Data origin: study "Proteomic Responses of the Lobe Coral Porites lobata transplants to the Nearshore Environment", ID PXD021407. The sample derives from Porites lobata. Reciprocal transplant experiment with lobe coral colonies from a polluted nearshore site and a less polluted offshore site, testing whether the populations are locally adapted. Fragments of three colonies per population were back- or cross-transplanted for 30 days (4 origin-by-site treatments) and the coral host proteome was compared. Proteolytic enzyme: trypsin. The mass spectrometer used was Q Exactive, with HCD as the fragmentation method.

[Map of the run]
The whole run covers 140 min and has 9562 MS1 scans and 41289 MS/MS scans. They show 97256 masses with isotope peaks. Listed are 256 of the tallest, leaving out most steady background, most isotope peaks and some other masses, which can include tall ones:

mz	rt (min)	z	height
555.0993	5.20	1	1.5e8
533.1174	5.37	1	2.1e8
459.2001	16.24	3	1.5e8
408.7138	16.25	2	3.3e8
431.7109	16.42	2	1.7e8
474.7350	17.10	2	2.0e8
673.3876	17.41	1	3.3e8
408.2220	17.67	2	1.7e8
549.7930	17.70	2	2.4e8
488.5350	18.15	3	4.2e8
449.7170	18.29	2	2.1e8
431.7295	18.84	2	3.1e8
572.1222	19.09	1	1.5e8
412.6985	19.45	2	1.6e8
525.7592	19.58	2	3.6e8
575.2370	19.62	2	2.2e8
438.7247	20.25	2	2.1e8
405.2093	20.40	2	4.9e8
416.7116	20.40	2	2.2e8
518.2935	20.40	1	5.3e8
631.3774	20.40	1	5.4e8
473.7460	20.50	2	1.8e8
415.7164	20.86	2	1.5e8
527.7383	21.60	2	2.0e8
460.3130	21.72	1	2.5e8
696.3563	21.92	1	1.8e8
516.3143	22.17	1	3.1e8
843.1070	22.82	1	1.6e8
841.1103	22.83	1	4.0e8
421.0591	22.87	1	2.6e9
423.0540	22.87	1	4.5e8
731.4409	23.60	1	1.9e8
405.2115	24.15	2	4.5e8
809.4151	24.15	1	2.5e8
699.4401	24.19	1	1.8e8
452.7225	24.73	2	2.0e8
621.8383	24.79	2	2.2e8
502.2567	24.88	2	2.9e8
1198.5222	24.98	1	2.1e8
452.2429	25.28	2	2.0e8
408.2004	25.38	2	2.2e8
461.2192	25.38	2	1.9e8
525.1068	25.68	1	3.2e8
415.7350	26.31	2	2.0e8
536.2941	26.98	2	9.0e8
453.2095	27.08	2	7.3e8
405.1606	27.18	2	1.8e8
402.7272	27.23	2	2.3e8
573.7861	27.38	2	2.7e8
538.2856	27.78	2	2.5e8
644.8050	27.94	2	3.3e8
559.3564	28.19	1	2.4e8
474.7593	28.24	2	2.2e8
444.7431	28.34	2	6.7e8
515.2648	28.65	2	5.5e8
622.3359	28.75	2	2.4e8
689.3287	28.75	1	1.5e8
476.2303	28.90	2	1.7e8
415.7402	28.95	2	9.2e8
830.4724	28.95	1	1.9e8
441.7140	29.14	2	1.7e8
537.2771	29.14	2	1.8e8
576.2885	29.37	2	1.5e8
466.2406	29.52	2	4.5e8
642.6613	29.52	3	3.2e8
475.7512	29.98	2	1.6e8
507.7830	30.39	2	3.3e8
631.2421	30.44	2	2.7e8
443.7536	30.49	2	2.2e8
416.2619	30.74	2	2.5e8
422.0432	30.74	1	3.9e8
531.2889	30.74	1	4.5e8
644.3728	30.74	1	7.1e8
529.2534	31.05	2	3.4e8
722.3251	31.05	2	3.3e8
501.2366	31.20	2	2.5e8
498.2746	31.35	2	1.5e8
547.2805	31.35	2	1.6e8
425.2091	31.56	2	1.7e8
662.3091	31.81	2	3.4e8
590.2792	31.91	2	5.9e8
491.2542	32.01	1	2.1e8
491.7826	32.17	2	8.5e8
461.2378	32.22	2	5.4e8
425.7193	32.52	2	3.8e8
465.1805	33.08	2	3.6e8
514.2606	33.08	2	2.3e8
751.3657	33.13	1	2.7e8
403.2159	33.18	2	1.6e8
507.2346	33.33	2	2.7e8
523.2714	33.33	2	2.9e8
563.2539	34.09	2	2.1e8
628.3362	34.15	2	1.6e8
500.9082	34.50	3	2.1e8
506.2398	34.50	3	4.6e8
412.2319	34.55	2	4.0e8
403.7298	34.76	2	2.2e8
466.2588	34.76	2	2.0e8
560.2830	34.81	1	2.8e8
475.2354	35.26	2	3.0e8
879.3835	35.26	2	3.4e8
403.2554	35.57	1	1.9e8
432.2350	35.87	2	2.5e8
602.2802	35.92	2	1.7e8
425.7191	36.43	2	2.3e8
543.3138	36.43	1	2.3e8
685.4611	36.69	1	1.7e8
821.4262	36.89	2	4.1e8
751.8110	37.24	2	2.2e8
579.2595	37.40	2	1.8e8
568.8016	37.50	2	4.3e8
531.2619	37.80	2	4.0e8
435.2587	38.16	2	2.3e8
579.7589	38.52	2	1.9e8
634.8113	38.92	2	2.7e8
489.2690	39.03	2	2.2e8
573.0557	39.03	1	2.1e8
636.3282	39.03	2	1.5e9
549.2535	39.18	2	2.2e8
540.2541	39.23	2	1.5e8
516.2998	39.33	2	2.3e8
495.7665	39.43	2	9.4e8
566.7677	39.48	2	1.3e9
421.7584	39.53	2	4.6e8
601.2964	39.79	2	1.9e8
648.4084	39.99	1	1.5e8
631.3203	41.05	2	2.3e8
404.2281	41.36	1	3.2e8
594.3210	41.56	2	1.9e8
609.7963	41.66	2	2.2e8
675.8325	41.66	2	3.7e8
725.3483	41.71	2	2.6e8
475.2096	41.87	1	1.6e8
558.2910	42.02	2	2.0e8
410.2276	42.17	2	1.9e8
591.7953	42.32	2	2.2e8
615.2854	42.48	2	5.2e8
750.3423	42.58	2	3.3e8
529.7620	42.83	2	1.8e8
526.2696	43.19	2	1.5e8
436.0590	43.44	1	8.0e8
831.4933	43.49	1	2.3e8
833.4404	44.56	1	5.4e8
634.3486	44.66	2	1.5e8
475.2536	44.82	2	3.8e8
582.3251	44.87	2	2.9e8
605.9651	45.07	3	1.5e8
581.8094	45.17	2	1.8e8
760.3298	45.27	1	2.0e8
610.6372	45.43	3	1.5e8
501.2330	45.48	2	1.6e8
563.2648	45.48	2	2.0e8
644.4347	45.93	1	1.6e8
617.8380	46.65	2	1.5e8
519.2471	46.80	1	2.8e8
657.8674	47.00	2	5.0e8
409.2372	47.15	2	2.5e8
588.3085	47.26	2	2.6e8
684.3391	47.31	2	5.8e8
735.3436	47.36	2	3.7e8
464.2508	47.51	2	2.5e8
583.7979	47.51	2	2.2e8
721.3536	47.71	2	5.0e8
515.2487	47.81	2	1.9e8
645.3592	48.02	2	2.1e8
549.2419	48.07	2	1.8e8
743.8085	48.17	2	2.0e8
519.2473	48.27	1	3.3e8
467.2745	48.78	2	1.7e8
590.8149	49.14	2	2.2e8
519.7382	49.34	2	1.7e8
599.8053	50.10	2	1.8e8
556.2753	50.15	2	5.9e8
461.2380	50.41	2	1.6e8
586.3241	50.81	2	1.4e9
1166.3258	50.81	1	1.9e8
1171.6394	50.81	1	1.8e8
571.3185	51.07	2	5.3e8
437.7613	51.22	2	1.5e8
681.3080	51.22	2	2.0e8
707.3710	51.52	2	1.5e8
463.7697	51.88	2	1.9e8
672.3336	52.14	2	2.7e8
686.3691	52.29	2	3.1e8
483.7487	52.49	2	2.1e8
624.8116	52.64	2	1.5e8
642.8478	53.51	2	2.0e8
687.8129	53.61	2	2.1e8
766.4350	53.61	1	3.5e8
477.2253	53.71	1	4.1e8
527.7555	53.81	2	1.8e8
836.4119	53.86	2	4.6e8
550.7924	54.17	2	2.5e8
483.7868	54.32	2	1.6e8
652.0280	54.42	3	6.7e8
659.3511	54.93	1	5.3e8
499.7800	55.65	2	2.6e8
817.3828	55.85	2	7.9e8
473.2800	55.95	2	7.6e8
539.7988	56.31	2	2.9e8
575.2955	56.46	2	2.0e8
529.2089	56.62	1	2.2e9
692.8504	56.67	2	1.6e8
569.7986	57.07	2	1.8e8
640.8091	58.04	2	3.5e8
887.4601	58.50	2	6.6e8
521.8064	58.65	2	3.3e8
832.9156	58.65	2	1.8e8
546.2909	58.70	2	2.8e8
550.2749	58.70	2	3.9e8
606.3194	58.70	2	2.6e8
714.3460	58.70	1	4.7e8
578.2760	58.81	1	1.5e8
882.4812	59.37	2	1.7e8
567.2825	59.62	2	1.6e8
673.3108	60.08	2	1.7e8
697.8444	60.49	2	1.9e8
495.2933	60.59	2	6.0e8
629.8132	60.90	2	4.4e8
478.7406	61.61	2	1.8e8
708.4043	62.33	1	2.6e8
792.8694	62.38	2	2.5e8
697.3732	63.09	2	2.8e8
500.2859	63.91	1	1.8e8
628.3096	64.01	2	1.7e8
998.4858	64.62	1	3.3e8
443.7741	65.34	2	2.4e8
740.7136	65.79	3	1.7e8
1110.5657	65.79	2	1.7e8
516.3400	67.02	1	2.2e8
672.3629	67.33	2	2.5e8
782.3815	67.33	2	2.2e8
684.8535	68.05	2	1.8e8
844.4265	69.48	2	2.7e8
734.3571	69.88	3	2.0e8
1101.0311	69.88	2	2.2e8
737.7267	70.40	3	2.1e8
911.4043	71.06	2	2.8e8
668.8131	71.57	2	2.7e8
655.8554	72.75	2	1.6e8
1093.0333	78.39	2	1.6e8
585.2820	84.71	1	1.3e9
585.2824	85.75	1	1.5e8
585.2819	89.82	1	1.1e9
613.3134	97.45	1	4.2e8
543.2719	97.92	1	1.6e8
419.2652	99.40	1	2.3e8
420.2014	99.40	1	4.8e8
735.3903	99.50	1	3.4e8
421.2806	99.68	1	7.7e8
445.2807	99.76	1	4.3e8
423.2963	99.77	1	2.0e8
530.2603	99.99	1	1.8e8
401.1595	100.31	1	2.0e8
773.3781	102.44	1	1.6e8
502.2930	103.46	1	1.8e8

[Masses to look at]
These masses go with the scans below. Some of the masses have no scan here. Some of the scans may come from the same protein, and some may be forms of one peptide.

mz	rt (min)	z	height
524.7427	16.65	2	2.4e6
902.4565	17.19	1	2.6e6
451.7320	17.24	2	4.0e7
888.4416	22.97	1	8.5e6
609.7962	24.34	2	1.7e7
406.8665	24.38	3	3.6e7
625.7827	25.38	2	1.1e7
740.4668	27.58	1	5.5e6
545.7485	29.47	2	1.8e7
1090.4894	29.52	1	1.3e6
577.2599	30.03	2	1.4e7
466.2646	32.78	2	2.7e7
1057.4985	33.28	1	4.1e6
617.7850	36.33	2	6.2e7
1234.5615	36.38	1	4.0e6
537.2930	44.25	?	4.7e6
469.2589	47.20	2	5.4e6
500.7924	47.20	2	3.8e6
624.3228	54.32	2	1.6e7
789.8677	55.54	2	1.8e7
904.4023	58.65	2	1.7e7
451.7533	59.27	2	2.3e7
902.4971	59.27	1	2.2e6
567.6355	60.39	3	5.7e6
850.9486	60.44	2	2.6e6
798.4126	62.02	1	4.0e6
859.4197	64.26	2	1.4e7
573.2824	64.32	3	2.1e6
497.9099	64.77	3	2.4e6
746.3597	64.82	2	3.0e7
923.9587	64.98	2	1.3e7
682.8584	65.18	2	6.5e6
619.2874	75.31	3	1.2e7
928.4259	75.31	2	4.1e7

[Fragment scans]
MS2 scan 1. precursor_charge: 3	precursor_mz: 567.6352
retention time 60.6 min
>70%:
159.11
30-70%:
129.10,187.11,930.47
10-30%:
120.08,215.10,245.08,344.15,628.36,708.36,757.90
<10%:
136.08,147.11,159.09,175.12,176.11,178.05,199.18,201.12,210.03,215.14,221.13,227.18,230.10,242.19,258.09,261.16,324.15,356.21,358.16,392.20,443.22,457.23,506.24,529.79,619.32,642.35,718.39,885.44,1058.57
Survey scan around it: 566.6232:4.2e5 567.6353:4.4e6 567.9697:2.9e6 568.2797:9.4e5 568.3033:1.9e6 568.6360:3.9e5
Marked peaks:
ion	m/z
y(1)-H2O	129.10
y(1)	147.11
a(2)	159.11
b(2)	187.11
VD internal	215.10
LK internal	242.19
DE internal	245.08
y(3)	261.16
VDE internal	344.15
DEL internal	358.16
y(4)	392.20
y(9)-NH3++	457.23
y(5)	506.24
y(10)++	529.79
y(6)	619.32
y(13)++	708.36
y(7)	718.39
y(14)++	757.90
y(9)	930.47
y(10)	1058.57
Hits: {"SVVDELKPDVINMGGK": "99%"}

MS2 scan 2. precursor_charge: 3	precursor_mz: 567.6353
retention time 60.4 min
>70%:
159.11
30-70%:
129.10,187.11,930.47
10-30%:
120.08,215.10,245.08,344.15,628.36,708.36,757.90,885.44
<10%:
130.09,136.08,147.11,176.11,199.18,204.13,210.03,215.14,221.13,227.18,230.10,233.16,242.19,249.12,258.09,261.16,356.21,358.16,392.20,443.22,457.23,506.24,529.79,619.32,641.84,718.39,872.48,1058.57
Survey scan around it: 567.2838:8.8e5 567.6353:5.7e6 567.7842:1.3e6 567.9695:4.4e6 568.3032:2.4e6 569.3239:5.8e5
The same precursor as scan 1 and at about the same time. Recurring here: scan 1's y(5), y(6), y(7), y(9), y(10), y(10)++, y(13)++ and y(14)++.
Marked peaks:
ion	m/z
y(1)-H2O	129.10
y(1)-NH3	130.09
y(1)	147.11
a(2)	159.11
b(2)	187.11
y(2)	204.13
VD internal	215.10
LK internal	242.19
DE internal	245.08
y(3)	261.16
VDE internal	344.15
DEL internal	358.16
y(4)	392.20
y(9)-NH3++	457.23
y(5)	506.24
y(10)++	529.79
y(6)	619.32
y(12)-H2O++	641.84
y(13)++	708.36
y(7)	718.39
y(14)++	757.90
y(9)	930.47
y(10)	1058.57
Hits: {"SVVDELKPDVINMGGK": "99%"}

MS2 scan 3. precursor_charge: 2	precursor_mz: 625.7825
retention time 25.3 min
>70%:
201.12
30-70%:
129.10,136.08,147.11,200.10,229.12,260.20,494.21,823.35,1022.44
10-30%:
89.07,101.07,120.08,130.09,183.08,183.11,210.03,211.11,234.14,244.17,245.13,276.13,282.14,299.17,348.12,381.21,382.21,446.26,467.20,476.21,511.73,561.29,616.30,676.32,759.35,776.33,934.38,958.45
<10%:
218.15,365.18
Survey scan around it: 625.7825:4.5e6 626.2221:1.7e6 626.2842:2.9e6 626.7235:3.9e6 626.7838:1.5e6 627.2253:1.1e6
Marked peaks:
ion	m/z
immonium Q	101.07
y(1)-H2O	129.10
y(1)-NH3	130.09
y(1)	147.11
AQ internal	200.10
a(2)	201.12
b(2)-H2O	211.11
b(2)	229.12
y(2)	260.20
b(3)-H2O	282.14
VAQ internal	299.17
y(4)	446.26
y(8)-H2O++	467.20
y(8)++	476.21
y(9)++	511.73
y(5)	561.29
y(6)	676.32
y(7)-CH4SO	759.35
y(7)	823.35
y(8)-NH3	934.38
y(9)-CH4SO	958.45
y(9)	1022.44
Hits: {"EVAQM[+15.9949]DDGELK": "99%"}

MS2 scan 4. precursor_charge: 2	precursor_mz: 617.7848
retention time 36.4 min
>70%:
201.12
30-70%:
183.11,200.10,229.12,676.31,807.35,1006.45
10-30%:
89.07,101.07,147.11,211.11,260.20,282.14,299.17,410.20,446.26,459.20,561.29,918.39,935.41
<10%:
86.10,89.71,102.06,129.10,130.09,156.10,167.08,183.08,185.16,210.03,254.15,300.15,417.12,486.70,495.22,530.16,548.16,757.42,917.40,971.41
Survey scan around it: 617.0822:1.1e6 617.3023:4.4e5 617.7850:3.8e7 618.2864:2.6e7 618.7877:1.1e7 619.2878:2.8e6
Relative to scan 3, the neutral mass is about 16.00 Da lighter. Shared peaks include scan 3's b(2), y(1), y(2), y(4), y(5) and y(6). Moved by the same mass: scan 3's y(7) to 807.35, y(9) to 1006.45.
Marked peaks:
ion	m/z
immonium L/I	86.10
immonium Q	101.07
a(1)	102.06
y(1)-H2O	129.10
y(1)-NH3	130.09
y(1)	147.11
AQ internal	200.10
a(2)	201.12
b(2)-H2O	211.11
b(2)	229.12
y(2)	260.20
b(3)-H2O	282.14
VAQ internal	299.17
b(3)	300.15
b(4)-H2O	410.20
DDGE internal	417.12
y(4)	446.26
y(8)-H2O++	459.20
y(9)-NH3++	495.22
y(5)	561.29
y(6)	676.31
y(7)	807.35
y(8)-H2O	917.40
y(8)-NH3	918.39
y(8)	935.41
y(9)	1006.45
Hits: {"EVAQMDDGELK": "99%"}

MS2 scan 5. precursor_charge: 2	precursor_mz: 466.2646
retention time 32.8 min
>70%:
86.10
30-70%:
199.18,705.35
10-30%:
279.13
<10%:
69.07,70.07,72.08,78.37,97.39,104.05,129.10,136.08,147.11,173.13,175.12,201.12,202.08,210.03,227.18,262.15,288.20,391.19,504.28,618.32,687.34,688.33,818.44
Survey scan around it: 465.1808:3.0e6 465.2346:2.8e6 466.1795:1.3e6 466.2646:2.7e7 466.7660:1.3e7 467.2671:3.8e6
Marked peaks:
ion	m/z
immonium L/I	86.10
IS-CO internal	173.13
y(1)	175.12
a(2)	199.18
IS internal	201.12
SN internal	202.08
b(2)	227.18
y(2)	262.15
y(3)	391.19
y(4)	504.28
y(5)	618.32
y(6)-H2O	687.34
y(6)-NH3	688.33
y(6)	705.35
y(7)	818.44
Hits: {"IISNLESR": "99%"}

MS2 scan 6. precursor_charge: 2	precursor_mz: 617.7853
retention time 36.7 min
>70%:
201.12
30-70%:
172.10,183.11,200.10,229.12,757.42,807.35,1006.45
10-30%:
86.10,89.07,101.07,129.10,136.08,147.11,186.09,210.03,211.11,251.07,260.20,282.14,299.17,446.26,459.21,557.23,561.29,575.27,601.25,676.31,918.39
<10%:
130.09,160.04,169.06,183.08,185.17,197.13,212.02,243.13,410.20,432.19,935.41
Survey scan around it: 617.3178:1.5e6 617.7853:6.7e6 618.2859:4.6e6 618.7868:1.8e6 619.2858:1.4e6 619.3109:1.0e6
Same precursor as scan 4 and at about the same time. Shared peaks include that scan's y(1), y(2), y(4), y(5), y(6), y(7), y(8) and y(9).
Marked peaks:
ion	m/z
immonium L/I	86.10
immonium Q	101.07
y(1)-H2O	129.10
y(1)-NH3	130.09
y(1)	147.11
AQ internal	200.10
a(2)	201.12
b(2)-H2O	211.11
b(2)	229.12
EL internal	243.13
y(2)	260.20
b(3)-H2O	282.14
VAQ internal	299.17
b(4)-H2O	410.20
y(4)	446.26
y(8)-H2O++	459.21
y(5)	561.29
y(6)	676.31
y(7)	807.35
y(8)-NH3	918.39
y(8)	935.41
y(9)	1006.45
Hits: {"EVAQMDDGELK": "99%"}

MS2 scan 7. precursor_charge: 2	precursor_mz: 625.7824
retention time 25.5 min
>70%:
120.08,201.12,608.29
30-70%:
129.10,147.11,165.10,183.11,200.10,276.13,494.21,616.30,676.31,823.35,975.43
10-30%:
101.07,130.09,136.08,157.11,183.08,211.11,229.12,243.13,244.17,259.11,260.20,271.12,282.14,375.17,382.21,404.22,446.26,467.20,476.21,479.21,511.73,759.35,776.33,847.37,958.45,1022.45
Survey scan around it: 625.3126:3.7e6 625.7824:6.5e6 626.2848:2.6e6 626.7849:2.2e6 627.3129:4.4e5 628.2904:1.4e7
Same precursor as scan 3 and at about the same time. Recurring here: that scan's y(1), y(2), y(4), y(6), y(7), y(8)++, y(9) and y(9)++.
Marked peaks:
ion	m/z
immonium Q	101.07
y(1)-H2O	129.10
y(1)-NH3	130.09
y(1)	147.11
a(2)	201.12
b(2)-H2O	211.11
b(2)	229.12
y(2)	260.20
b(3)-H2O	282.14
y(4)	446.26
y(8)-H2O++	467.20
y(8)++	476.21
y(9)++	511.73
y(6)	676.31
y(7)-CH4SO	759.35
y(7)	823.35
y(9)-CH4SO	958.45
y(9)	1022.45
Hits: {"EVAQM[+15.9949]DDGELK": "99%"}

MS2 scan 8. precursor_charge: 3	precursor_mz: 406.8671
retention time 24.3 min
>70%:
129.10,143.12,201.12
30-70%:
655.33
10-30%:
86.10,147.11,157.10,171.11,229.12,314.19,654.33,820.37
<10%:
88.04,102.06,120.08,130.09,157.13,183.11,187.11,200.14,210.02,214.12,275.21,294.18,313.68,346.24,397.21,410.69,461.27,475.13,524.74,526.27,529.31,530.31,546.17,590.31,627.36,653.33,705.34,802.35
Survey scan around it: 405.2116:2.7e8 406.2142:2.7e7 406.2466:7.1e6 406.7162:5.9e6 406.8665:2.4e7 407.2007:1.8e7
Marked peaks:
ion	m/z
immonium L/I	86.10
immonium D	88.04
immonium E	102.06
y(1)-H2O	129.10
y(1)-NH3	130.09
a(2)	143.12
y(1)	147.11
b(2)	171.11
y(2)	275.21
y(3)	346.24
y(7)++	410.69
y(4)	461.27
DDED internal	475.13
y(9)++	524.74
y(5)	590.31
y(6)	705.34
y(7)-H2O	802.35
y(7)	820.37
Hits: {"AVDLDDEDAKK": "99%"}

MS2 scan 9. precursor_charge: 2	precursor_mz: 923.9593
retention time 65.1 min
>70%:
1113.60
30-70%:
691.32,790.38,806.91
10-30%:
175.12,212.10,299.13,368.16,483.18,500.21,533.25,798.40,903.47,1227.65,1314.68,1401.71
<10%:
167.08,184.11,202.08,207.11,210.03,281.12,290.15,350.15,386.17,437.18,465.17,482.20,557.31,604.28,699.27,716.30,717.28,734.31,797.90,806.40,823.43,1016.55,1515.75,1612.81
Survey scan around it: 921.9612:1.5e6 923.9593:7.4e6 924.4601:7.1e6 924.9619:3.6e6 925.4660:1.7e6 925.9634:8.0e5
Marked peaks:
ion	m/z
y(1)	175.12
PN-CO internal	184.11
NS internal	202.08
a(2)	207.11
PN internal	212.10
SPN-H2O internal	281.12
y(2)	290.15
SPN internal	299.13
SPNS internal	386.17
PNSSN internal	500.21
y(4)	533.25
y(10)++	557.31
y(5)	604.28
y(6)	691.32
b(7)-H2O	716.30
b(7)-NH3	717.28
b(7)	734.31
y(7)	790.38
y(15)-H2O++	797.90
y(15)-NH3++	798.40
y(15)++	806.91
y(8)	903.47
y(9)	1016.55
y(10)	1113.60
y(11)	1227.65
b(13)	1314.68
y(13)	1401.71
y(14)	1515.75
y(15)	1612.81
Hits: {"FSPNSSNPIIVSAGWDR": "99%"}

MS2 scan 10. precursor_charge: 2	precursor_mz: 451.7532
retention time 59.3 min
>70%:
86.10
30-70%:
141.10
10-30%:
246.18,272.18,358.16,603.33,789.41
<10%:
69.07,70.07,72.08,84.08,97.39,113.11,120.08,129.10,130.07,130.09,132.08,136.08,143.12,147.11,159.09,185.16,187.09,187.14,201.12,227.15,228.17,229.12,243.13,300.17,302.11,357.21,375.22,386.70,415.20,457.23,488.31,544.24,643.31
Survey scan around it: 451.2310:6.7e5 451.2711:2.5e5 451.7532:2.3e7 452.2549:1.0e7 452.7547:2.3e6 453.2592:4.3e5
Marked peaks:
ion	m/z
immonium V	72.08
immonium K-NH3	84.08
immonium L/I	86.10
y(1)-H2O	129.10
y(1)-NH3	130.09
y(1)	147.11
immonium W	159.09
DL-CO internal	201.12
y(2)-H2O	228.17
DL internal	229.12
LE internal	243.13
y(2)	246.18
a(2)	272.18
b(2)	300.17
WD internal	302.11
y(3)-H2O	357.21
DLE internal	358.16
y(3)	375.22
y(6)-NH3++	386.70
b(3)	415.20
DLEV internal	457.23
y(4)	488.31
WDLE internal	544.24
y(5)	603.33
y(6)	789.41
Hits: {"IWDLEVK": "95%"}

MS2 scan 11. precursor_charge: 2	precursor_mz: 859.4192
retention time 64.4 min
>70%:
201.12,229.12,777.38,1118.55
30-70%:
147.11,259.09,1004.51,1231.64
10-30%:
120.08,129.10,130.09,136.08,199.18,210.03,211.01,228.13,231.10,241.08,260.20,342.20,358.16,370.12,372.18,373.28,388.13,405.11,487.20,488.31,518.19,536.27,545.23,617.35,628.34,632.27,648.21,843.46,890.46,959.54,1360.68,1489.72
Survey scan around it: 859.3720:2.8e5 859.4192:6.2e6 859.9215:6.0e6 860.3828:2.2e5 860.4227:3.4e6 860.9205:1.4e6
Marked peaks:
ion	m/z
y(1)-H2O	129.10
y(1)-NH3	130.09
y(1)	147.11
a(2)	201.12
LN internal	228.13
b(2)	229.12
EE-CO internal	231.10
EE-H2O internal	241.08
EE internal	259.09
y(2)	260.20
DII internal	342.20
b(3)	358.16
EEE-H2O internal	370.12
EEL internal	372.18
y(3)	373.28
EEE internal	388.13
C[+57.0215]ED internal	405.11
b(4)	487.20
y(4)	488.31
IC[+57.0215]ED internal	518.19
y(5)	617.35
y(6)	777.38
y(7)	890.46
y(8)	1004.51
y(9)	1118.55
y(10)	1231.64
y(11)	1360.68
y(12)	1489.72
Hits: {"VEEELNNIC[+57.0215]EDIIK": "99%"}

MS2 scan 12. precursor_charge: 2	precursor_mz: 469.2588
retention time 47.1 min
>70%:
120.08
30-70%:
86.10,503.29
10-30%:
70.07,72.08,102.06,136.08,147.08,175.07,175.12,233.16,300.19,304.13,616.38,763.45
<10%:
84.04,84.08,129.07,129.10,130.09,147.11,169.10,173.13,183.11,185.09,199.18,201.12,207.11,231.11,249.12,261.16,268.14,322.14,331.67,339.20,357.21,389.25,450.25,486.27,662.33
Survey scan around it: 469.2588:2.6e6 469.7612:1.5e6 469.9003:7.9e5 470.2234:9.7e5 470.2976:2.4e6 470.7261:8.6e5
Marked peaks:
ion	m/z
immonium L/I	86.10
immonium F	120.08
a(2)	147.08
b(2)	175.07
y(1)	175.12
FI-CO internal	233.16
FI internal	261.16
b(3)-H2O	304.13
b(3)	322.14
y(3)	389.25
y(4)-NH3	486.27
y(4)	503.29
y(5)	616.38
y(6)	763.45
Hits: {"SSFINTIR": "99%"}

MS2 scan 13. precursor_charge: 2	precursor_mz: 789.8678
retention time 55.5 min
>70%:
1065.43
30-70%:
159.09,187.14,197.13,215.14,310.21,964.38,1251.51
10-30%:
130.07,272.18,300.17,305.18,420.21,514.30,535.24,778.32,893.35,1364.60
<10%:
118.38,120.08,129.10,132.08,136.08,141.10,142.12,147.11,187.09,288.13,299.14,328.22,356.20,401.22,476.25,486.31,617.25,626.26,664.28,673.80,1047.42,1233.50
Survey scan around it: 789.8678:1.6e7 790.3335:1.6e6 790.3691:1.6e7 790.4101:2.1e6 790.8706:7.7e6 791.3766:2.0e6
Marked peaks:
ion	m/z
y(1)-H2O	129.10
y(1)	147.11
immonium W	159.09
a(2)	187.14
b(2)-H2O	197.13
b(2)	215.14
LW-CO internal	272.18
WT internal	288.13
LW internal	300.17
y(3)	305.18
b(3)-H2O	310.21
b(3)	328.22
TLW internal	401.22
y(4)	420.21
a(4)	486.31
b(4)	514.30
y(5)	535.24
y(11)-H2O++	617.25
y(11)++	626.26
y(6)	664.28
y(12)-H2O++	673.80
y(7)	778.32
y(8)	893.35
y(9)	964.38
y(10)-H2O	1047.42
y(10)	1065.43
y(11)-H2O	1233.50
y(11)	1251.51
y(12)	1364.60
Hits: {"LTLWTADNEDDGTK": "99%"}

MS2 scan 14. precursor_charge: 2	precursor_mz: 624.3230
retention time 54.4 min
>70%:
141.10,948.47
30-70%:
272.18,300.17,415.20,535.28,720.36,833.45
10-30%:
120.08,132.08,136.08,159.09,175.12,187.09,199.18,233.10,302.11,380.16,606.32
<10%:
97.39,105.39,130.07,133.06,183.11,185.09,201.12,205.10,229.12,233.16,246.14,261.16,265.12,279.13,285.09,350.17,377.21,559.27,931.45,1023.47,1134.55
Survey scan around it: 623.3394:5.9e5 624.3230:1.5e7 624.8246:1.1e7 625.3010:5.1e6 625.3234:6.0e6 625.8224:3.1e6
Marked peaks:
ion	m/z
immonium W	159.09
y(1)	175.12
DL-CO internal	201.12
DL internal	229.12
a(2)	272.18
b(2)	300.17
WD internal	302.11
y(3)	377.21
b(3)	415.20
y(5)	535.28
y(10)-NH3++	559.27
y(6)	606.32
y(7)	720.36
y(8)	833.45
y(9)-NH3	931.45
y(9)	948.47
y(10)	1134.55
Hits: {"LWDLNAGTTTR": "99%"}

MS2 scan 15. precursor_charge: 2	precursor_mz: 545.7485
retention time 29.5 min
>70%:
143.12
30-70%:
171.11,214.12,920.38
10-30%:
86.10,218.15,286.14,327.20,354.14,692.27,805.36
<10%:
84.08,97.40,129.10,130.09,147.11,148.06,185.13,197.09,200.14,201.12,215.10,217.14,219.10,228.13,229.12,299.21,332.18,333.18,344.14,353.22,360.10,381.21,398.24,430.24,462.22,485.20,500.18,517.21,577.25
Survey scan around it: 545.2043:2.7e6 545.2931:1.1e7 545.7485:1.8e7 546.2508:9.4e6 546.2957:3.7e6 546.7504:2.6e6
Against scan 8, this peptide measures about 128.10 Da lighter. The peaks in common include scan 8's b(2) and y(1). Shifted by that mass: scan 8's y(3) to 218.15 (y(2) here), y(4) to 333.18 (y(3) here), y(5) to 462.22 (y(4) here), y(6) to 577.25 (y(5) here), y(7) to 692.27 (y(6) here).
Marked peaks:
ion	m/z
immonium K-NH3	84.08
immonium L/I	86.10
y(1)-H2O	129.10
y(1)-NH3	130.09
a(2)	143.12
y(1)	147.11
b(2)	171.11
y(2)-H2O	200.14
y(2)-NH3	201.12
VD internal	215.10
y(2)	218.15
DL internal	229.12
b(3)	286.14
y(3)	333.18
DLD internal	344.14
DDE internal	360.10
b(4)-H2O	381.21
y(4)	462.22
y(5)	577.25
y(6)	692.27
y(7)	805.36
y(8)	920.38
Hits: {"AVDLDDEDAK": "99%"}

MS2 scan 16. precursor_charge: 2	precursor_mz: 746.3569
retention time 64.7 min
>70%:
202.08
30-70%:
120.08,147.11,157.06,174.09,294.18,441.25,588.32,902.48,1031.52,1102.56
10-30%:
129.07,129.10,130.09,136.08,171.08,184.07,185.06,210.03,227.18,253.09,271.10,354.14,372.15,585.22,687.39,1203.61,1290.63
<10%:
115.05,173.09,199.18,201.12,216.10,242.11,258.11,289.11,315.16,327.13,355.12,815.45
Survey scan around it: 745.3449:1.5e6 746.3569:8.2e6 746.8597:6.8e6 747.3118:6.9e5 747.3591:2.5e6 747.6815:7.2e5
Marked peaks:
ion	m/z
immonium F	120.08
y(1)-H2O	129.10
y(1)-NH3	130.09
y(1)	147.11
TA internal	173.09
a(2)	174.09
b(2)-H2O	184.07
b(2)-NH3	185.06
b(2)	202.08
SQ internal	216.10
b(3)-H2O	271.10
b(3)	289.11
y(2)	294.18
SQV internal	315.16
b(4)-H2O	372.15
y(3)	441.25
y(4)	588.32
y(5)	687.39
y(6)	815.45
y(7)	902.48
y(8)	1031.52
y(9)	1102.56
y(10)	1203.61
y(11)	1290.63
Hits: {"NSSTAESQVFFFK": "99%"}

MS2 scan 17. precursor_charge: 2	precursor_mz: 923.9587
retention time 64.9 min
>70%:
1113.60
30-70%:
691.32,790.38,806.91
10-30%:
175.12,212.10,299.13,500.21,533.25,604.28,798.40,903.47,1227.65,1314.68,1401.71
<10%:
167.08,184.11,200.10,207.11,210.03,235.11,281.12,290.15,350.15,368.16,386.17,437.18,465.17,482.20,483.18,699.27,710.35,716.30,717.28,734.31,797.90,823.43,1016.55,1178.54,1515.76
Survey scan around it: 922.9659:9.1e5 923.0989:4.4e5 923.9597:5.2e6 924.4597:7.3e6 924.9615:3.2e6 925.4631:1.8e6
Same precursor as scan 9 and at about the same time. The peaks in common include scan 9's y(7), y(8), y(9), y(10), y(11), y(13), y(14) and y(15)++.
Marked peaks:
ion	m/z
y(1)	175.12
PN-CO internal	184.11
a(2)	207.11
PN internal	212.10
b(2)	235.11
SPN-H2O internal	281.12
y(2)	290.15
SPN internal	299.13
SPNS internal	386.17
PNSSN internal	500.21
y(4)	533.25
y(5)	604.28
y(6)	691.32
b(7)-H2O	716.30
b(7)-NH3	717.28
b(7)	734.31
y(7)	790.38
y(15)-H2O++	797.90
y(15)-NH3++	798.40
y(15)++	806.91
y(8)	903.47
y(9)	1016.55
y(10)	1113.60
y(11)	1227.65
b(13)	1314.68
y(13)	1401.71
y(14)	1515.76
Hits: {"FSPNSSNPIIVSAGWDR": "99%"}

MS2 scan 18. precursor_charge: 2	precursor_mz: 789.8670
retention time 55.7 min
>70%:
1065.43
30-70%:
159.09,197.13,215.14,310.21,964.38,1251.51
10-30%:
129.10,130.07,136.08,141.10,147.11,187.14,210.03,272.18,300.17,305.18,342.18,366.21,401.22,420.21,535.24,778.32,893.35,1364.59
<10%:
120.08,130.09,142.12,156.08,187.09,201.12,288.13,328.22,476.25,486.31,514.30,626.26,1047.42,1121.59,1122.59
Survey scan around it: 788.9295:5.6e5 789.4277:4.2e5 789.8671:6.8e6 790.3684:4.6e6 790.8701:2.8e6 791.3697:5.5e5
Same precursor as scan 13 and at about the same time. Shared peaks include that scan's y(5), y(7), y(8), y(9), y(10), y(11), y(11)++ and y(12).
Marked peaks:
ion	m/z
y(1)-H2O	129.10
y(1)-NH3	130.09
y(1)	147.11
immonium W	159.09
a(2)	187.14
b(2)-H2O	197.13
b(2)	215.14
LW-CO internal	272.18
WT internal	288.13
LW internal	300.17
y(3)	305.18
b(3)-H2O	310.21
b(3)	328.22
TLW internal	401.22
y(4)	420.21
a(4)	486.31
b(4)	514.30
y(5)	535.24
y(11)++	626.26
y(7)	778.32
y(8)	893.35
y(9)	964.38
y(10)-H2O	1047.42
y(10)	1065.43
y(11)	1251.51
y(12)	1364.59
Hits: {"LTLWTADNEDDGTK": "99%"}

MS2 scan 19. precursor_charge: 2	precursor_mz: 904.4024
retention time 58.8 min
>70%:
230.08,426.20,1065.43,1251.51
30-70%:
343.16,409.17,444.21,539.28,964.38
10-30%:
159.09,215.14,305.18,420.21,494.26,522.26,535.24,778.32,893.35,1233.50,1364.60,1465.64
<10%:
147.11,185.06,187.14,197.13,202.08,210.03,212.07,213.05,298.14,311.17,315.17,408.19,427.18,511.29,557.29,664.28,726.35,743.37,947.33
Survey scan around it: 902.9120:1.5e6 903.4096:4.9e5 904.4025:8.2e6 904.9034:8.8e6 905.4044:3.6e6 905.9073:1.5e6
Compared with scan 13, the neutral mass is about 229.07 Da heavier. Shared peaks include that scan's y(5), y(6), y(7), y(8), y(9), y(10), y(11) and y(12). Shifted by that mass: that scan's b(2) to 444.21 (b(4) here), b(3) to 557.29 (b(5) here), b(4) to 743.37 (b(6) here).
Marked peaks:
ion	m/z
y(1)	147.11
immonium W	159.09
LT-CO internal	187.14
LT-H2O internal	197.13
a(2)	202.08
b(2)-H2O	212.07
b(2)-NH3	213.05
LT internal	215.14
b(2)	230.08
y(3)	305.18
a(3)	315.17
b(3)	343.16
y(4)	420.21
b(4)-H2O	426.20
b(4)-NH3	427.18
b(4)	444.21
y(5)	535.24
b(5)-H2O	539.28
b(5)	557.29
y(6)	664.28
b(6)-NH3	726.35
b(6)	743.37
y(7)	778.32
y(8)	893.35
y(9)	964.38
y(10)	1065.43
y(11)-H2O	1233.50
y(11)	1251.51
y(12)	1364.60
y(13)	1465.64
Hits: {"DNLTLWTADNEDDGTK": "99%"}

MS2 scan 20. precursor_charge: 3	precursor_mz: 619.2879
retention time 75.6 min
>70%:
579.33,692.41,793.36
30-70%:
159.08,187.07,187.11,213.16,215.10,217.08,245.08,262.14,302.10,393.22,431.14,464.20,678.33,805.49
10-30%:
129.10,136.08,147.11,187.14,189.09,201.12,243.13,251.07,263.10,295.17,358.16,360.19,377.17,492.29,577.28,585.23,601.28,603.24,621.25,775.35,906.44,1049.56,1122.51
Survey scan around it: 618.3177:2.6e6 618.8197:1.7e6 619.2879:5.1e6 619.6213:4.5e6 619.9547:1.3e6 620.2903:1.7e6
Marked peaks:
ion	m/z
y(1)-H2O	129.10
y(1)	147.11
y(3)++	189.09
y(2)	262.14
ELD internal	358.16
y(3)	377.17
y(4)	464.20
y(5)	577.28
b(6)-H2O	603.24
b(6)	621.25
y(6)	678.33
y(7)-H2O	775.35
y(7)	793.36
y(8)	906.44
y(10)	1122.51
Hits: {"EAFDSAISELDTLSDDK": "99%"}
Probably mixed in: DADELLSVAFR (2+, m/z 618.32): b(2) 187.07, b(3) 302.10, y(3) 393.22, b(4) 431.14, y(4) 492.29, y(5) 579.33, y(6) 692.41, y(7) 805.49, y(9) 1049.56

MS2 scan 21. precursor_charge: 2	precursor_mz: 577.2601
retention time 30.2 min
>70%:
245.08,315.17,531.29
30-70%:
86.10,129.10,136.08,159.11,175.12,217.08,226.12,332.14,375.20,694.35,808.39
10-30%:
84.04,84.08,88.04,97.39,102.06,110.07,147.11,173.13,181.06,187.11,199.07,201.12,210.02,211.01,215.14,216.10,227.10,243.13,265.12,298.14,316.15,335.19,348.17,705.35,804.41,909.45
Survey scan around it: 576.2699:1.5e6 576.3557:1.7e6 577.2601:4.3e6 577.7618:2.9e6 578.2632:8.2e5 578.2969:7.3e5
Marked peaks:
ion	m/z
immonium E-H2O	84.04
a(1)	88.04
immonium E	102.06
immonium Y	136.08
y(1)	175.12
a(2)	217.08
b(2)	245.08
y(3)	375.20
y(5)	531.29
y(6)	694.35
y(7)	808.39
y(8)	909.45
Hits: {"DETNYGVAER": "99%"}

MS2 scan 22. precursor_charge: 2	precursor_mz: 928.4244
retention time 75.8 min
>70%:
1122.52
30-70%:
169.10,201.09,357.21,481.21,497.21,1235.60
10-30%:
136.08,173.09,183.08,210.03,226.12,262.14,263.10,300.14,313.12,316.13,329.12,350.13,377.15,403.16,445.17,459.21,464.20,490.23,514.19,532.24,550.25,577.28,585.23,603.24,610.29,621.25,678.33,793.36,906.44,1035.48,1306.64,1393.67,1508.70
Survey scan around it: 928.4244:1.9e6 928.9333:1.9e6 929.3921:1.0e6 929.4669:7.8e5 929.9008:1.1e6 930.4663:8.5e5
Same neutral mass as scan 20, at another charge and at about the same time. The peaks in common include that scan's b(6), y(2), y(4), y(5), y(6), y(7), y(8) and y(10).
Marked peaks:
ion	m/z
a(2)	173.09
b(2)-H2O	183.08
b(2)	201.09
y(2)	262.14
FD internal	263.10
FDS internal	350.13
b(4)-H2O	445.17
ELDT internal	459.21
y(4)	464.20
y(5)	577.28
b(6)-H2O	603.24
b(6)	621.25
y(6)	678.33
y(7)	793.36
y(8)	906.44
y(9)	1035.48
y(10)	1122.52
y(11)	1235.60
y(12)	1306.64
y(13)	1393.67
y(14)	1508.70
Hits: {"EAFDSAISELDTLSDDK": "99%"}

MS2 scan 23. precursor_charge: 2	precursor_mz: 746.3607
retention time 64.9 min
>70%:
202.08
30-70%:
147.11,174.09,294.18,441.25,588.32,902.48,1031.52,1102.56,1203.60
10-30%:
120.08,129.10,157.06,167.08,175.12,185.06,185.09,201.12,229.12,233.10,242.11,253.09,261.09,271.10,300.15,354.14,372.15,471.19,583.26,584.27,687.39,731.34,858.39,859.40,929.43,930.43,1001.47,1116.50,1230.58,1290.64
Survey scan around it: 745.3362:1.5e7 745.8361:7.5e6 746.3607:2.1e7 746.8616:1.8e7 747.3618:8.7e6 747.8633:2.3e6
Same precursor as scan 16 and at about the same time. Shared peaks include that scan's y(3), y(4), y(5), y(7), y(8), y(9), y(10) and y(11).
Marked peaks:
ion	m/z
immonium F	120.08
y(1)-H2O	129.10
y(1)	147.11
a(2)	174.09
b(2)-NH3	185.06
b(2)	202.08
b(3)-H2O	271.10
y(2)	294.18
b(4)-H2O	372.15
y(3)	441.25
y(4)	588.32
y(5)	687.39
y(7)	902.48
y(8)	1031.52
y(9)	1102.56
y(10)	1203.60
y(11)	1290.64
Hits: {"NSSTAESQVFFFK": "99%"}

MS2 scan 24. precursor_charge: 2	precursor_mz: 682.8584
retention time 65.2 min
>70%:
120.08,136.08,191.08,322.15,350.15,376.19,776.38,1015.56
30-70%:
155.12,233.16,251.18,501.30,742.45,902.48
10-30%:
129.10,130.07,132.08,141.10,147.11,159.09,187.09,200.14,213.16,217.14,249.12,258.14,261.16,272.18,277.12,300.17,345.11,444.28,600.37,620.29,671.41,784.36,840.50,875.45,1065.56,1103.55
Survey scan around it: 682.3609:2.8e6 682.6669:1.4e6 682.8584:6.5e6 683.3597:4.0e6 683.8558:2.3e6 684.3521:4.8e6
Marked peaks:
ion	m/z
y(1)-H2O	129.10
immonium Y	136.08
y(1)	147.11
immonium W	159.09
a(2)	322.15
b(2)	350.15
y(4)	444.28
y(5)	501.30
y(6)	600.37
y(7)	671.41
y(8)	742.45
y(9)	902.48
y(10)	1015.56
Hits: {"YWLC[+57.0215]AAVGPSIK": "99%"}

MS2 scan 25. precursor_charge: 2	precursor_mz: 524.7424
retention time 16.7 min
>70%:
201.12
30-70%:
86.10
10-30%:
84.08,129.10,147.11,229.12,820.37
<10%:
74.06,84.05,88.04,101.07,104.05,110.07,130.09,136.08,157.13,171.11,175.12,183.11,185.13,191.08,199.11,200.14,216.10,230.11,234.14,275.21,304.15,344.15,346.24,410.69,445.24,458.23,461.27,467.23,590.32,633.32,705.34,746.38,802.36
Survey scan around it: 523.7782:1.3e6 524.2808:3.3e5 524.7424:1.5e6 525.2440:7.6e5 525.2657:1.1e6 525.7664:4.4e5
Against scan 8, the neutral mass is about 170.11 Da lighter. The peaks in common include scan 8's y(1), y(2), y(3), y(4), y(5), y(6), y(7) and y(7)++.
Marked peaks:
ion	m/z
immonium E-H2O	84.05
immonium K-NH3	84.08
immonium L/I	86.10
a(1)	88.04
y(1)-H2O	129.10
y(1)-NH3	130.09
y(1)	147.11
AK internal	200.14
a(2)	201.12
b(2)	229.12
y(2)	275.21
b(3)	344.15
y(3)	346.24
y(7)++	410.69
y(8)-H2O++	458.23
y(4)	461.27
y(8)++	467.23
y(5)	590.32
y(6)	705.34
y(7)-H2O	802.36
y(7)	820.37
Hits: {"DLDDEDAKK": "99%"}

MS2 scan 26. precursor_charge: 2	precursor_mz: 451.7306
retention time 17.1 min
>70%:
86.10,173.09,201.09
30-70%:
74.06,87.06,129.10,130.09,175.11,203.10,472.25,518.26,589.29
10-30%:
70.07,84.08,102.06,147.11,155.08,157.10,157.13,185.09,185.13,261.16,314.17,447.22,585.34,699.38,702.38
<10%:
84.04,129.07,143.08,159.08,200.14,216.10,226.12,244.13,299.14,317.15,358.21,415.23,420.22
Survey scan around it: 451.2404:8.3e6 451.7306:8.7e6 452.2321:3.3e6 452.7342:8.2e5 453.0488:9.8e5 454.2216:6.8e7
Marked peaks:
ion	m/z
immonium E-H2O	84.04
immonium K-NH3	84.08
immonium L/I	86.10
immonium N	87.06
immonium E	102.06
AG internal	129.07
y(1)-H2O	129.10
y(1)-NH3	130.09
AA internal	143.08
y(1)	147.11
IA-CO internal	157.13
a(2)	173.09
IA internal	185.13
b(2)	201.09
y(2)-NH3	244.13
y(2)	261.16
b(3)	314.17
y(4)	447.22
y(5)	518.26
y(6)	589.29
y(7)	702.38
Hits: {"AEIAAGENK": "90%"}

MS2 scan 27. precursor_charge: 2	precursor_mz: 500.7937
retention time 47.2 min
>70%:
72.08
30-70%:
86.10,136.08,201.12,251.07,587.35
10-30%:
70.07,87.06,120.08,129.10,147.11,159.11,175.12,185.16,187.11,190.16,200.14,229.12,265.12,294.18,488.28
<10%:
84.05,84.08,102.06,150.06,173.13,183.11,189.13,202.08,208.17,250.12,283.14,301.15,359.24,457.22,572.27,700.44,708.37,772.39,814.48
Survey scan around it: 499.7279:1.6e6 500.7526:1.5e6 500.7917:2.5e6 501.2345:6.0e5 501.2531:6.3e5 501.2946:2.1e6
Marked peaks:
ion	m/z
immonium V	72.08
immonium E-H2O	84.05
immonium L/I	86.10
immonium N	87.06
immonium E	102.06
a(2)	159.11
y(1)	175.12
b(2)	187.11
VE-CO internal	201.12
SN internal	202.08
VE internal	229.12
b(3)-H2O	283.14
y(5)++	294.18
b(3)	301.15
y(3)	359.24
y(4)	488.28
y(5)	587.35
y(6)	700.44
y(7)	814.48
Hits: {"VSNIVELAR": "99%"}

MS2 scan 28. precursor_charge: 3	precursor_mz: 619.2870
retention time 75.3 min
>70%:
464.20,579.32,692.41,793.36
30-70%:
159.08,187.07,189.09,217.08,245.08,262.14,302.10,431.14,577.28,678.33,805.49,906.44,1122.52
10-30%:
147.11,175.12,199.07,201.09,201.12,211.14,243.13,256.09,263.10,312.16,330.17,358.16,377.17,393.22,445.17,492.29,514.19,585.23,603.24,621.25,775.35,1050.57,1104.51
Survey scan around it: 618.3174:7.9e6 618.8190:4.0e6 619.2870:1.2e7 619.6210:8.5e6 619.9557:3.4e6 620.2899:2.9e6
The same precursor as scan 20 and at about the same time. Shared peaks include that scan's y(3), y(3)++, y(4), y(5), y(6), y(7), y(8) and y(10).
Marked peaks:
ion	m/z
y(1)	147.11
SA internal	159.08
y(3)++	189.09
SE-H2O internal	199.07
b(2)	201.09
IS internal	201.12
SE internal	217.08
EL internal	243.13
y(2)	262.14
FD internal	263.10
ISE-H2O internal	312.16
ISE internal	330.17
ELD internal	358.16
y(3)	377.17
b(4)-H2O	445.17
y(4)	464.20
y(5)	577.28
b(6)-H2O	603.24
b(6)	621.25
y(6)	678.33
y(7)-H2O	775.35
y(7)	793.36
y(8)	906.44
y(10)-H2O	1104.51
y(10)	1122.52
Hits: {"EAFDSAISELDTLSDDK": "99%"}
Probably mixed in: DADELLSVAFR (2+, m/z 618.32): y(1) 175.12, b(2) 187.07, b(3) 302.10, y(3) 393.22, b(4) 431.14, y(4) 492.29, y(5) 579.32, y(6) 692.41, y(7) 805.49

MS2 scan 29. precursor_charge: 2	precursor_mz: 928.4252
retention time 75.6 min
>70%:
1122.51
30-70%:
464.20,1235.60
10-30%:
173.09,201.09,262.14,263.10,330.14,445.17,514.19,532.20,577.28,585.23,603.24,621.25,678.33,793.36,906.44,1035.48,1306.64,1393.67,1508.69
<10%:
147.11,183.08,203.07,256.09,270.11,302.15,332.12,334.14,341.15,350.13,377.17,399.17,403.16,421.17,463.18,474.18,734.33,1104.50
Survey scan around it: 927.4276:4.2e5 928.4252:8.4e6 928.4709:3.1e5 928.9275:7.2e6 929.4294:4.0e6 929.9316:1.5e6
The same precursor as scan 22 and at about the same time. Recurring here: that scan's y(7), y(8), y(9), y(10), y(11), y(12), y(13) and y(14).
Marked peaks:
ion	m/z
y(1)	147.11
a(2)	173.09
b(2)-H2O	183.08
b(2)	201.09
DS internal	203.07
y(2)	262.14
FD internal	263.10
b(3)-H2O	330.14
FDS-H2O internal	332.12
AFD internal	334.14
FDS internal	350.13
y(3)	377.17
AFDS internal	421.17
b(4)-H2O	445.17
b(4)	463.18
y(4)	464.20
b(5)-H2O	532.20
y(5)	577.28
b(6)-H2O	603.24
b(6)	621.25
y(6)	678.33
b(7)	734.33
y(7)	793.36
y(8)	906.44
y(9)	1035.48
y(10)-H2O	1104.50
y(10)	1122.51
y(11)	1235.60
y(12)	1306.64
y(13)	1393.67
y(14)	1508.69
Hits: {"EAFDSAISELDTLSDDK": "99%"}

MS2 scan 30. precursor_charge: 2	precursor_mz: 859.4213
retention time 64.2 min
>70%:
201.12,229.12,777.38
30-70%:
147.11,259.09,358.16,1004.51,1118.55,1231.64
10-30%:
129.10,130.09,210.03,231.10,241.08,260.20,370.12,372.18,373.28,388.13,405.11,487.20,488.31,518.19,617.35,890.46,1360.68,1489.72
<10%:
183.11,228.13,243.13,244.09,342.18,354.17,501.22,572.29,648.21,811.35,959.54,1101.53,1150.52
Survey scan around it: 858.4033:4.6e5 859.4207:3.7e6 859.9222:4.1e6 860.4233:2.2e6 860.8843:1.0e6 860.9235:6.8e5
Same precursor as scan 11 and at about the same time. The peaks in common include scan 11's y(5), y(6), y(7), y(8), y(9), y(10), y(11) and y(12).
Marked peaks:
ion	m/z
y(1)-H2O	129.10
y(1)-NH3	130.09
y(1)	147.11
a(2)	201.12
LN internal	228.13
b(2)	229.12
EE-CO internal	231.10
EE-H2O internal	241.08
EL internal	243.13
EE internal	259.09
y(2)	260.20
LNN internal	342.18
EEL-H2O internal	354.17
b(3)	358.16
EEE-H2O internal	370.12
EEL internal	372.18
y(3)	373.28
EEE internal	388.13
C[+57.0215]ED internal	405.11
b(4)	487.20
y(4)	488.31
EEEL internal	501.22
IC[+57.0215]ED internal	518.19
y(5)	617.35
y(6)	777.38
b(7)-NH3	811.35
y(7)	890.46
y(8)	1004.51
y(9)-NH3	1101.53
y(9)	1118.55
y(10)	1231.64
y(11)	1360.68
y(12)	1489.72
Hits: {"VEEELNNIC[+57.0215]EDIIK": "99%"}

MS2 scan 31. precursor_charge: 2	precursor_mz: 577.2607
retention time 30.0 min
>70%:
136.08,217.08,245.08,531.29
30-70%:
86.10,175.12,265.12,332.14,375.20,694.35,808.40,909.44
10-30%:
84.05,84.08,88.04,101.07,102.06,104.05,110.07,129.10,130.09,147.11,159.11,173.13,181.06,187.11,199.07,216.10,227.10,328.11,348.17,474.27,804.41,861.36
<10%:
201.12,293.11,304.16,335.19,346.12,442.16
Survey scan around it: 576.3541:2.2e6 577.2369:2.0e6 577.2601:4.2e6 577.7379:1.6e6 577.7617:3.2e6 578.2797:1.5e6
The same precursor as scan 21 and at about the same time. The peaks in common include that scan's b(2), y(1), y(3), y(5), y(6), y(7) and y(8).
Marked peaks:
ion	m/z
immonium E-H2O	84.05
a(1)	88.04
immonium E	102.06
immonium Y	136.08
y(1)	175.12
TN internal	216.10
a(2)	217.08
b(2)	245.08
y(2)	304.16
b(3)-H2O	328.11
b(3)	346.12
y(3)	375.20
b(4)-H2O	442.16
y(4)	474.27
y(5)	531.29
y(6)	694.35
y(7)	808.40
y(8)	909.44
Hits: {"DETNYGVAER": "99%"}

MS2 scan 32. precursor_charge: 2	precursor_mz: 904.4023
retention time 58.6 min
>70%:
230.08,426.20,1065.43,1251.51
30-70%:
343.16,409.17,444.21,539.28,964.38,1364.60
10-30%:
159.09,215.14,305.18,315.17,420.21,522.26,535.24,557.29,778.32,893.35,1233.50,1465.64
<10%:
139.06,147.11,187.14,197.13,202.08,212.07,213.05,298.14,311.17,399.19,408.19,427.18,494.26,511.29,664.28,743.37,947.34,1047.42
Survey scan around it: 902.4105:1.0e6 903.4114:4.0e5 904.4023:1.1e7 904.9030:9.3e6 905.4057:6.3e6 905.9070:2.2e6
The same precursor as scan 19 and at about the same time. The peaks in common include scan 19's y(6), y(7), y(8), y(9), y(10), y(11), y(12) and y(13).
Marked peaks:
ion	m/z
y(1)	147.11
immonium W	159.09
LT-CO internal	187.14
LT-H2O internal	197.13
a(2)	202.08
b(2)-H2O	212.07
b(2)-NH3	213.05
LT internal	215.14
b(2)	230.08
y(3)	305.18
a(3)	315.17
b(3)	343.16
y(4)	420.21
b(4)-H2O	426.20
b(4)-NH3	427.18
b(4)	444.21
y(5)	535.24
b(5)-H2O	539.28
b(5)	557.29
y(6)	664.28
b(6)	743.37
y(7)	778.32
y(8)	893.35
y(9)	964.38
y(10)-H2O	1047.42
y(10)	1065.43
y(11)-H2O	1233.50
y(11)	1251.51
y(12)	1364.60
y(13)	1465.64
Hits: {"DNLTLWTADNEDDGTK": "99%"}

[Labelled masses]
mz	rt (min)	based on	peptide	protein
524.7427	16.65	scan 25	DLDDEDAKK	14-3-3 domain-containing protein (A0ABN8PSX7)
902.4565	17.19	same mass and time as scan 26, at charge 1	AEIAAGENK	14-3-3 domain-containing protein (A0ABN8PSX7)
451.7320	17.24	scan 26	AEIAAGENK	14-3-3 domain-containing protein (A0ABN8PSX7)
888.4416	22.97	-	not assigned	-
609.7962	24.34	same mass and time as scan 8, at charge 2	AVDLDDEDAKK	14-3-3 domain-containing protein (A0ABN8PSX7)
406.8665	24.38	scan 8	AVDLDDEDAKK	14-3-3 domain-containing protein (A0ABN8PSX7)
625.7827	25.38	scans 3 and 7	EVAQM[+15.9949]DDGELK	14-3-3 domain-containing protein (A0ABN8PSX7)
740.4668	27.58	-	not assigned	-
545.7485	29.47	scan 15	AVDLDDEDAK	14-3-3 domain-containing protein (A0ABN8PSX7)
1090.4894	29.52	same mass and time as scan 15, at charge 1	AVDLDDEDAK	14-3-3 domain-containing protein (A0ABN8PSX7)
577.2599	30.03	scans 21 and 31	DETNYGVAER	Small ribosomal subunit protein RACK1 (A0ABN8NAS7)
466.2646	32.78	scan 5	IISNLESR	14-3-3 domain-containing protein (A0ABN8PSX7)
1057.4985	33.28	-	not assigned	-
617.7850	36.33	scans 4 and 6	EVAQMDDGELK	14-3-3 domain-containing protein (A0ABN8PSX7)
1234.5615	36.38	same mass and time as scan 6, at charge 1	EVAQMDDGELK	14-3-3 domain-containing protein (A0ABN8PSX7)
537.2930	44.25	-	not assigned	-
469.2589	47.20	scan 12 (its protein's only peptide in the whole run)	SSFINTIR	IRG-type G domain-containing protein (A0ABN8Q2M8) (rests on one peptide)
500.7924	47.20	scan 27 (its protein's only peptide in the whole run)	VSNIVELAR	Succinate--CoA ligase [ADP-forming] subunit beta, mitochondrial (A0ABN8NGG5) (rests on one peptide)
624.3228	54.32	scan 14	LWDLNAGTTTR	Small ribosomal subunit protein RACK1 (A0ABN8NAS7)
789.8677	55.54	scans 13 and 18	LTLWTADNEDDGTK	14-3-3 domain-containing protein (A0ABN8PSX7)
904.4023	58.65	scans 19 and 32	DNLTLWTADNEDDGTK	14-3-3 domain-containing protein (A0ABN8PSX7)
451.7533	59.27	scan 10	IWDLEVK	Small ribosomal subunit protein RACK1 (A0ABN8NAS7)
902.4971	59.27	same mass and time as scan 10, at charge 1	IWDLEVK	Small ribosomal subunit protein RACK1 (A0ABN8NAS7)
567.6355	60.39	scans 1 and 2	SVVDELKPDVINMGGK	Small ribosomal subunit protein RACK1 (A0ABN8NAS7)
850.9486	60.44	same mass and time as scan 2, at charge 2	SVVDELKPDVINMGGK	Small ribosomal subunit protein RACK1 (A0ABN8NAS7)
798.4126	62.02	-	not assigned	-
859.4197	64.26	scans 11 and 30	VEEELNNIC[+57.0215]EDIIK	14-3-3 domain-containing protein (A0ABN8PSX7)
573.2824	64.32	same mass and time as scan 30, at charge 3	VEEELNNIC[+57.0215]EDIIK	14-3-3 domain-containing protein (A0ABN8PSX7)
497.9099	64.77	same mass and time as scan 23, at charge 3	NSSTAESQVFFFK	14-3-3 domain-containing protein (A0ABN8PSX7)
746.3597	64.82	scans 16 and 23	NSSTAESQVFFFK	14-3-3 domain-containing protein (A0ABN8PSX7)
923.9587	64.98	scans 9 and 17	FSPNSSNPIIVSAGWDR	Small ribosomal subunit protein RACK1 (A0ABN8NAS7)
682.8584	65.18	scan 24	YWLC[+57.0215]AAVGPSIK	Small ribosomal subunit protein RACK1 (A0ABN8NAS7)
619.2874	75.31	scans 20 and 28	EAFDSAISELDTLSDDK	14-3-3 domain-containing protein (A0ABN8PSX7)
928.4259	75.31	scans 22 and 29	EAFDSAISELDTLSDDK	14-3-3 domain-containing protein (A0ABN8PSX7)

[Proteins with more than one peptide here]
- Scans 1, 2, 9, 10, 14, 17, 21, 24 and 31: 6 peptides of Small ribosomal subunit protein RACK1 (PLOB_00002795, A0ABN8NAS7). These scans cover residues 48-57, 89-99, 156-172 and 246-280 of its 315 residues.
- Scans 3, 4, 5, 6, 7, 8, 11, 13, 15, 16, 18, 19, 20, 22, 23, 25, 26, 28, 29, 30 and 32: 11 peptides of 14-3-3 domain-containing protein (PLOB_00047453, A0ABN8PSX7). These scans cover residues 40-50, 74-81, 96-109, 118-130, 140-148, 204-220 and 233-259 of its 259 residues.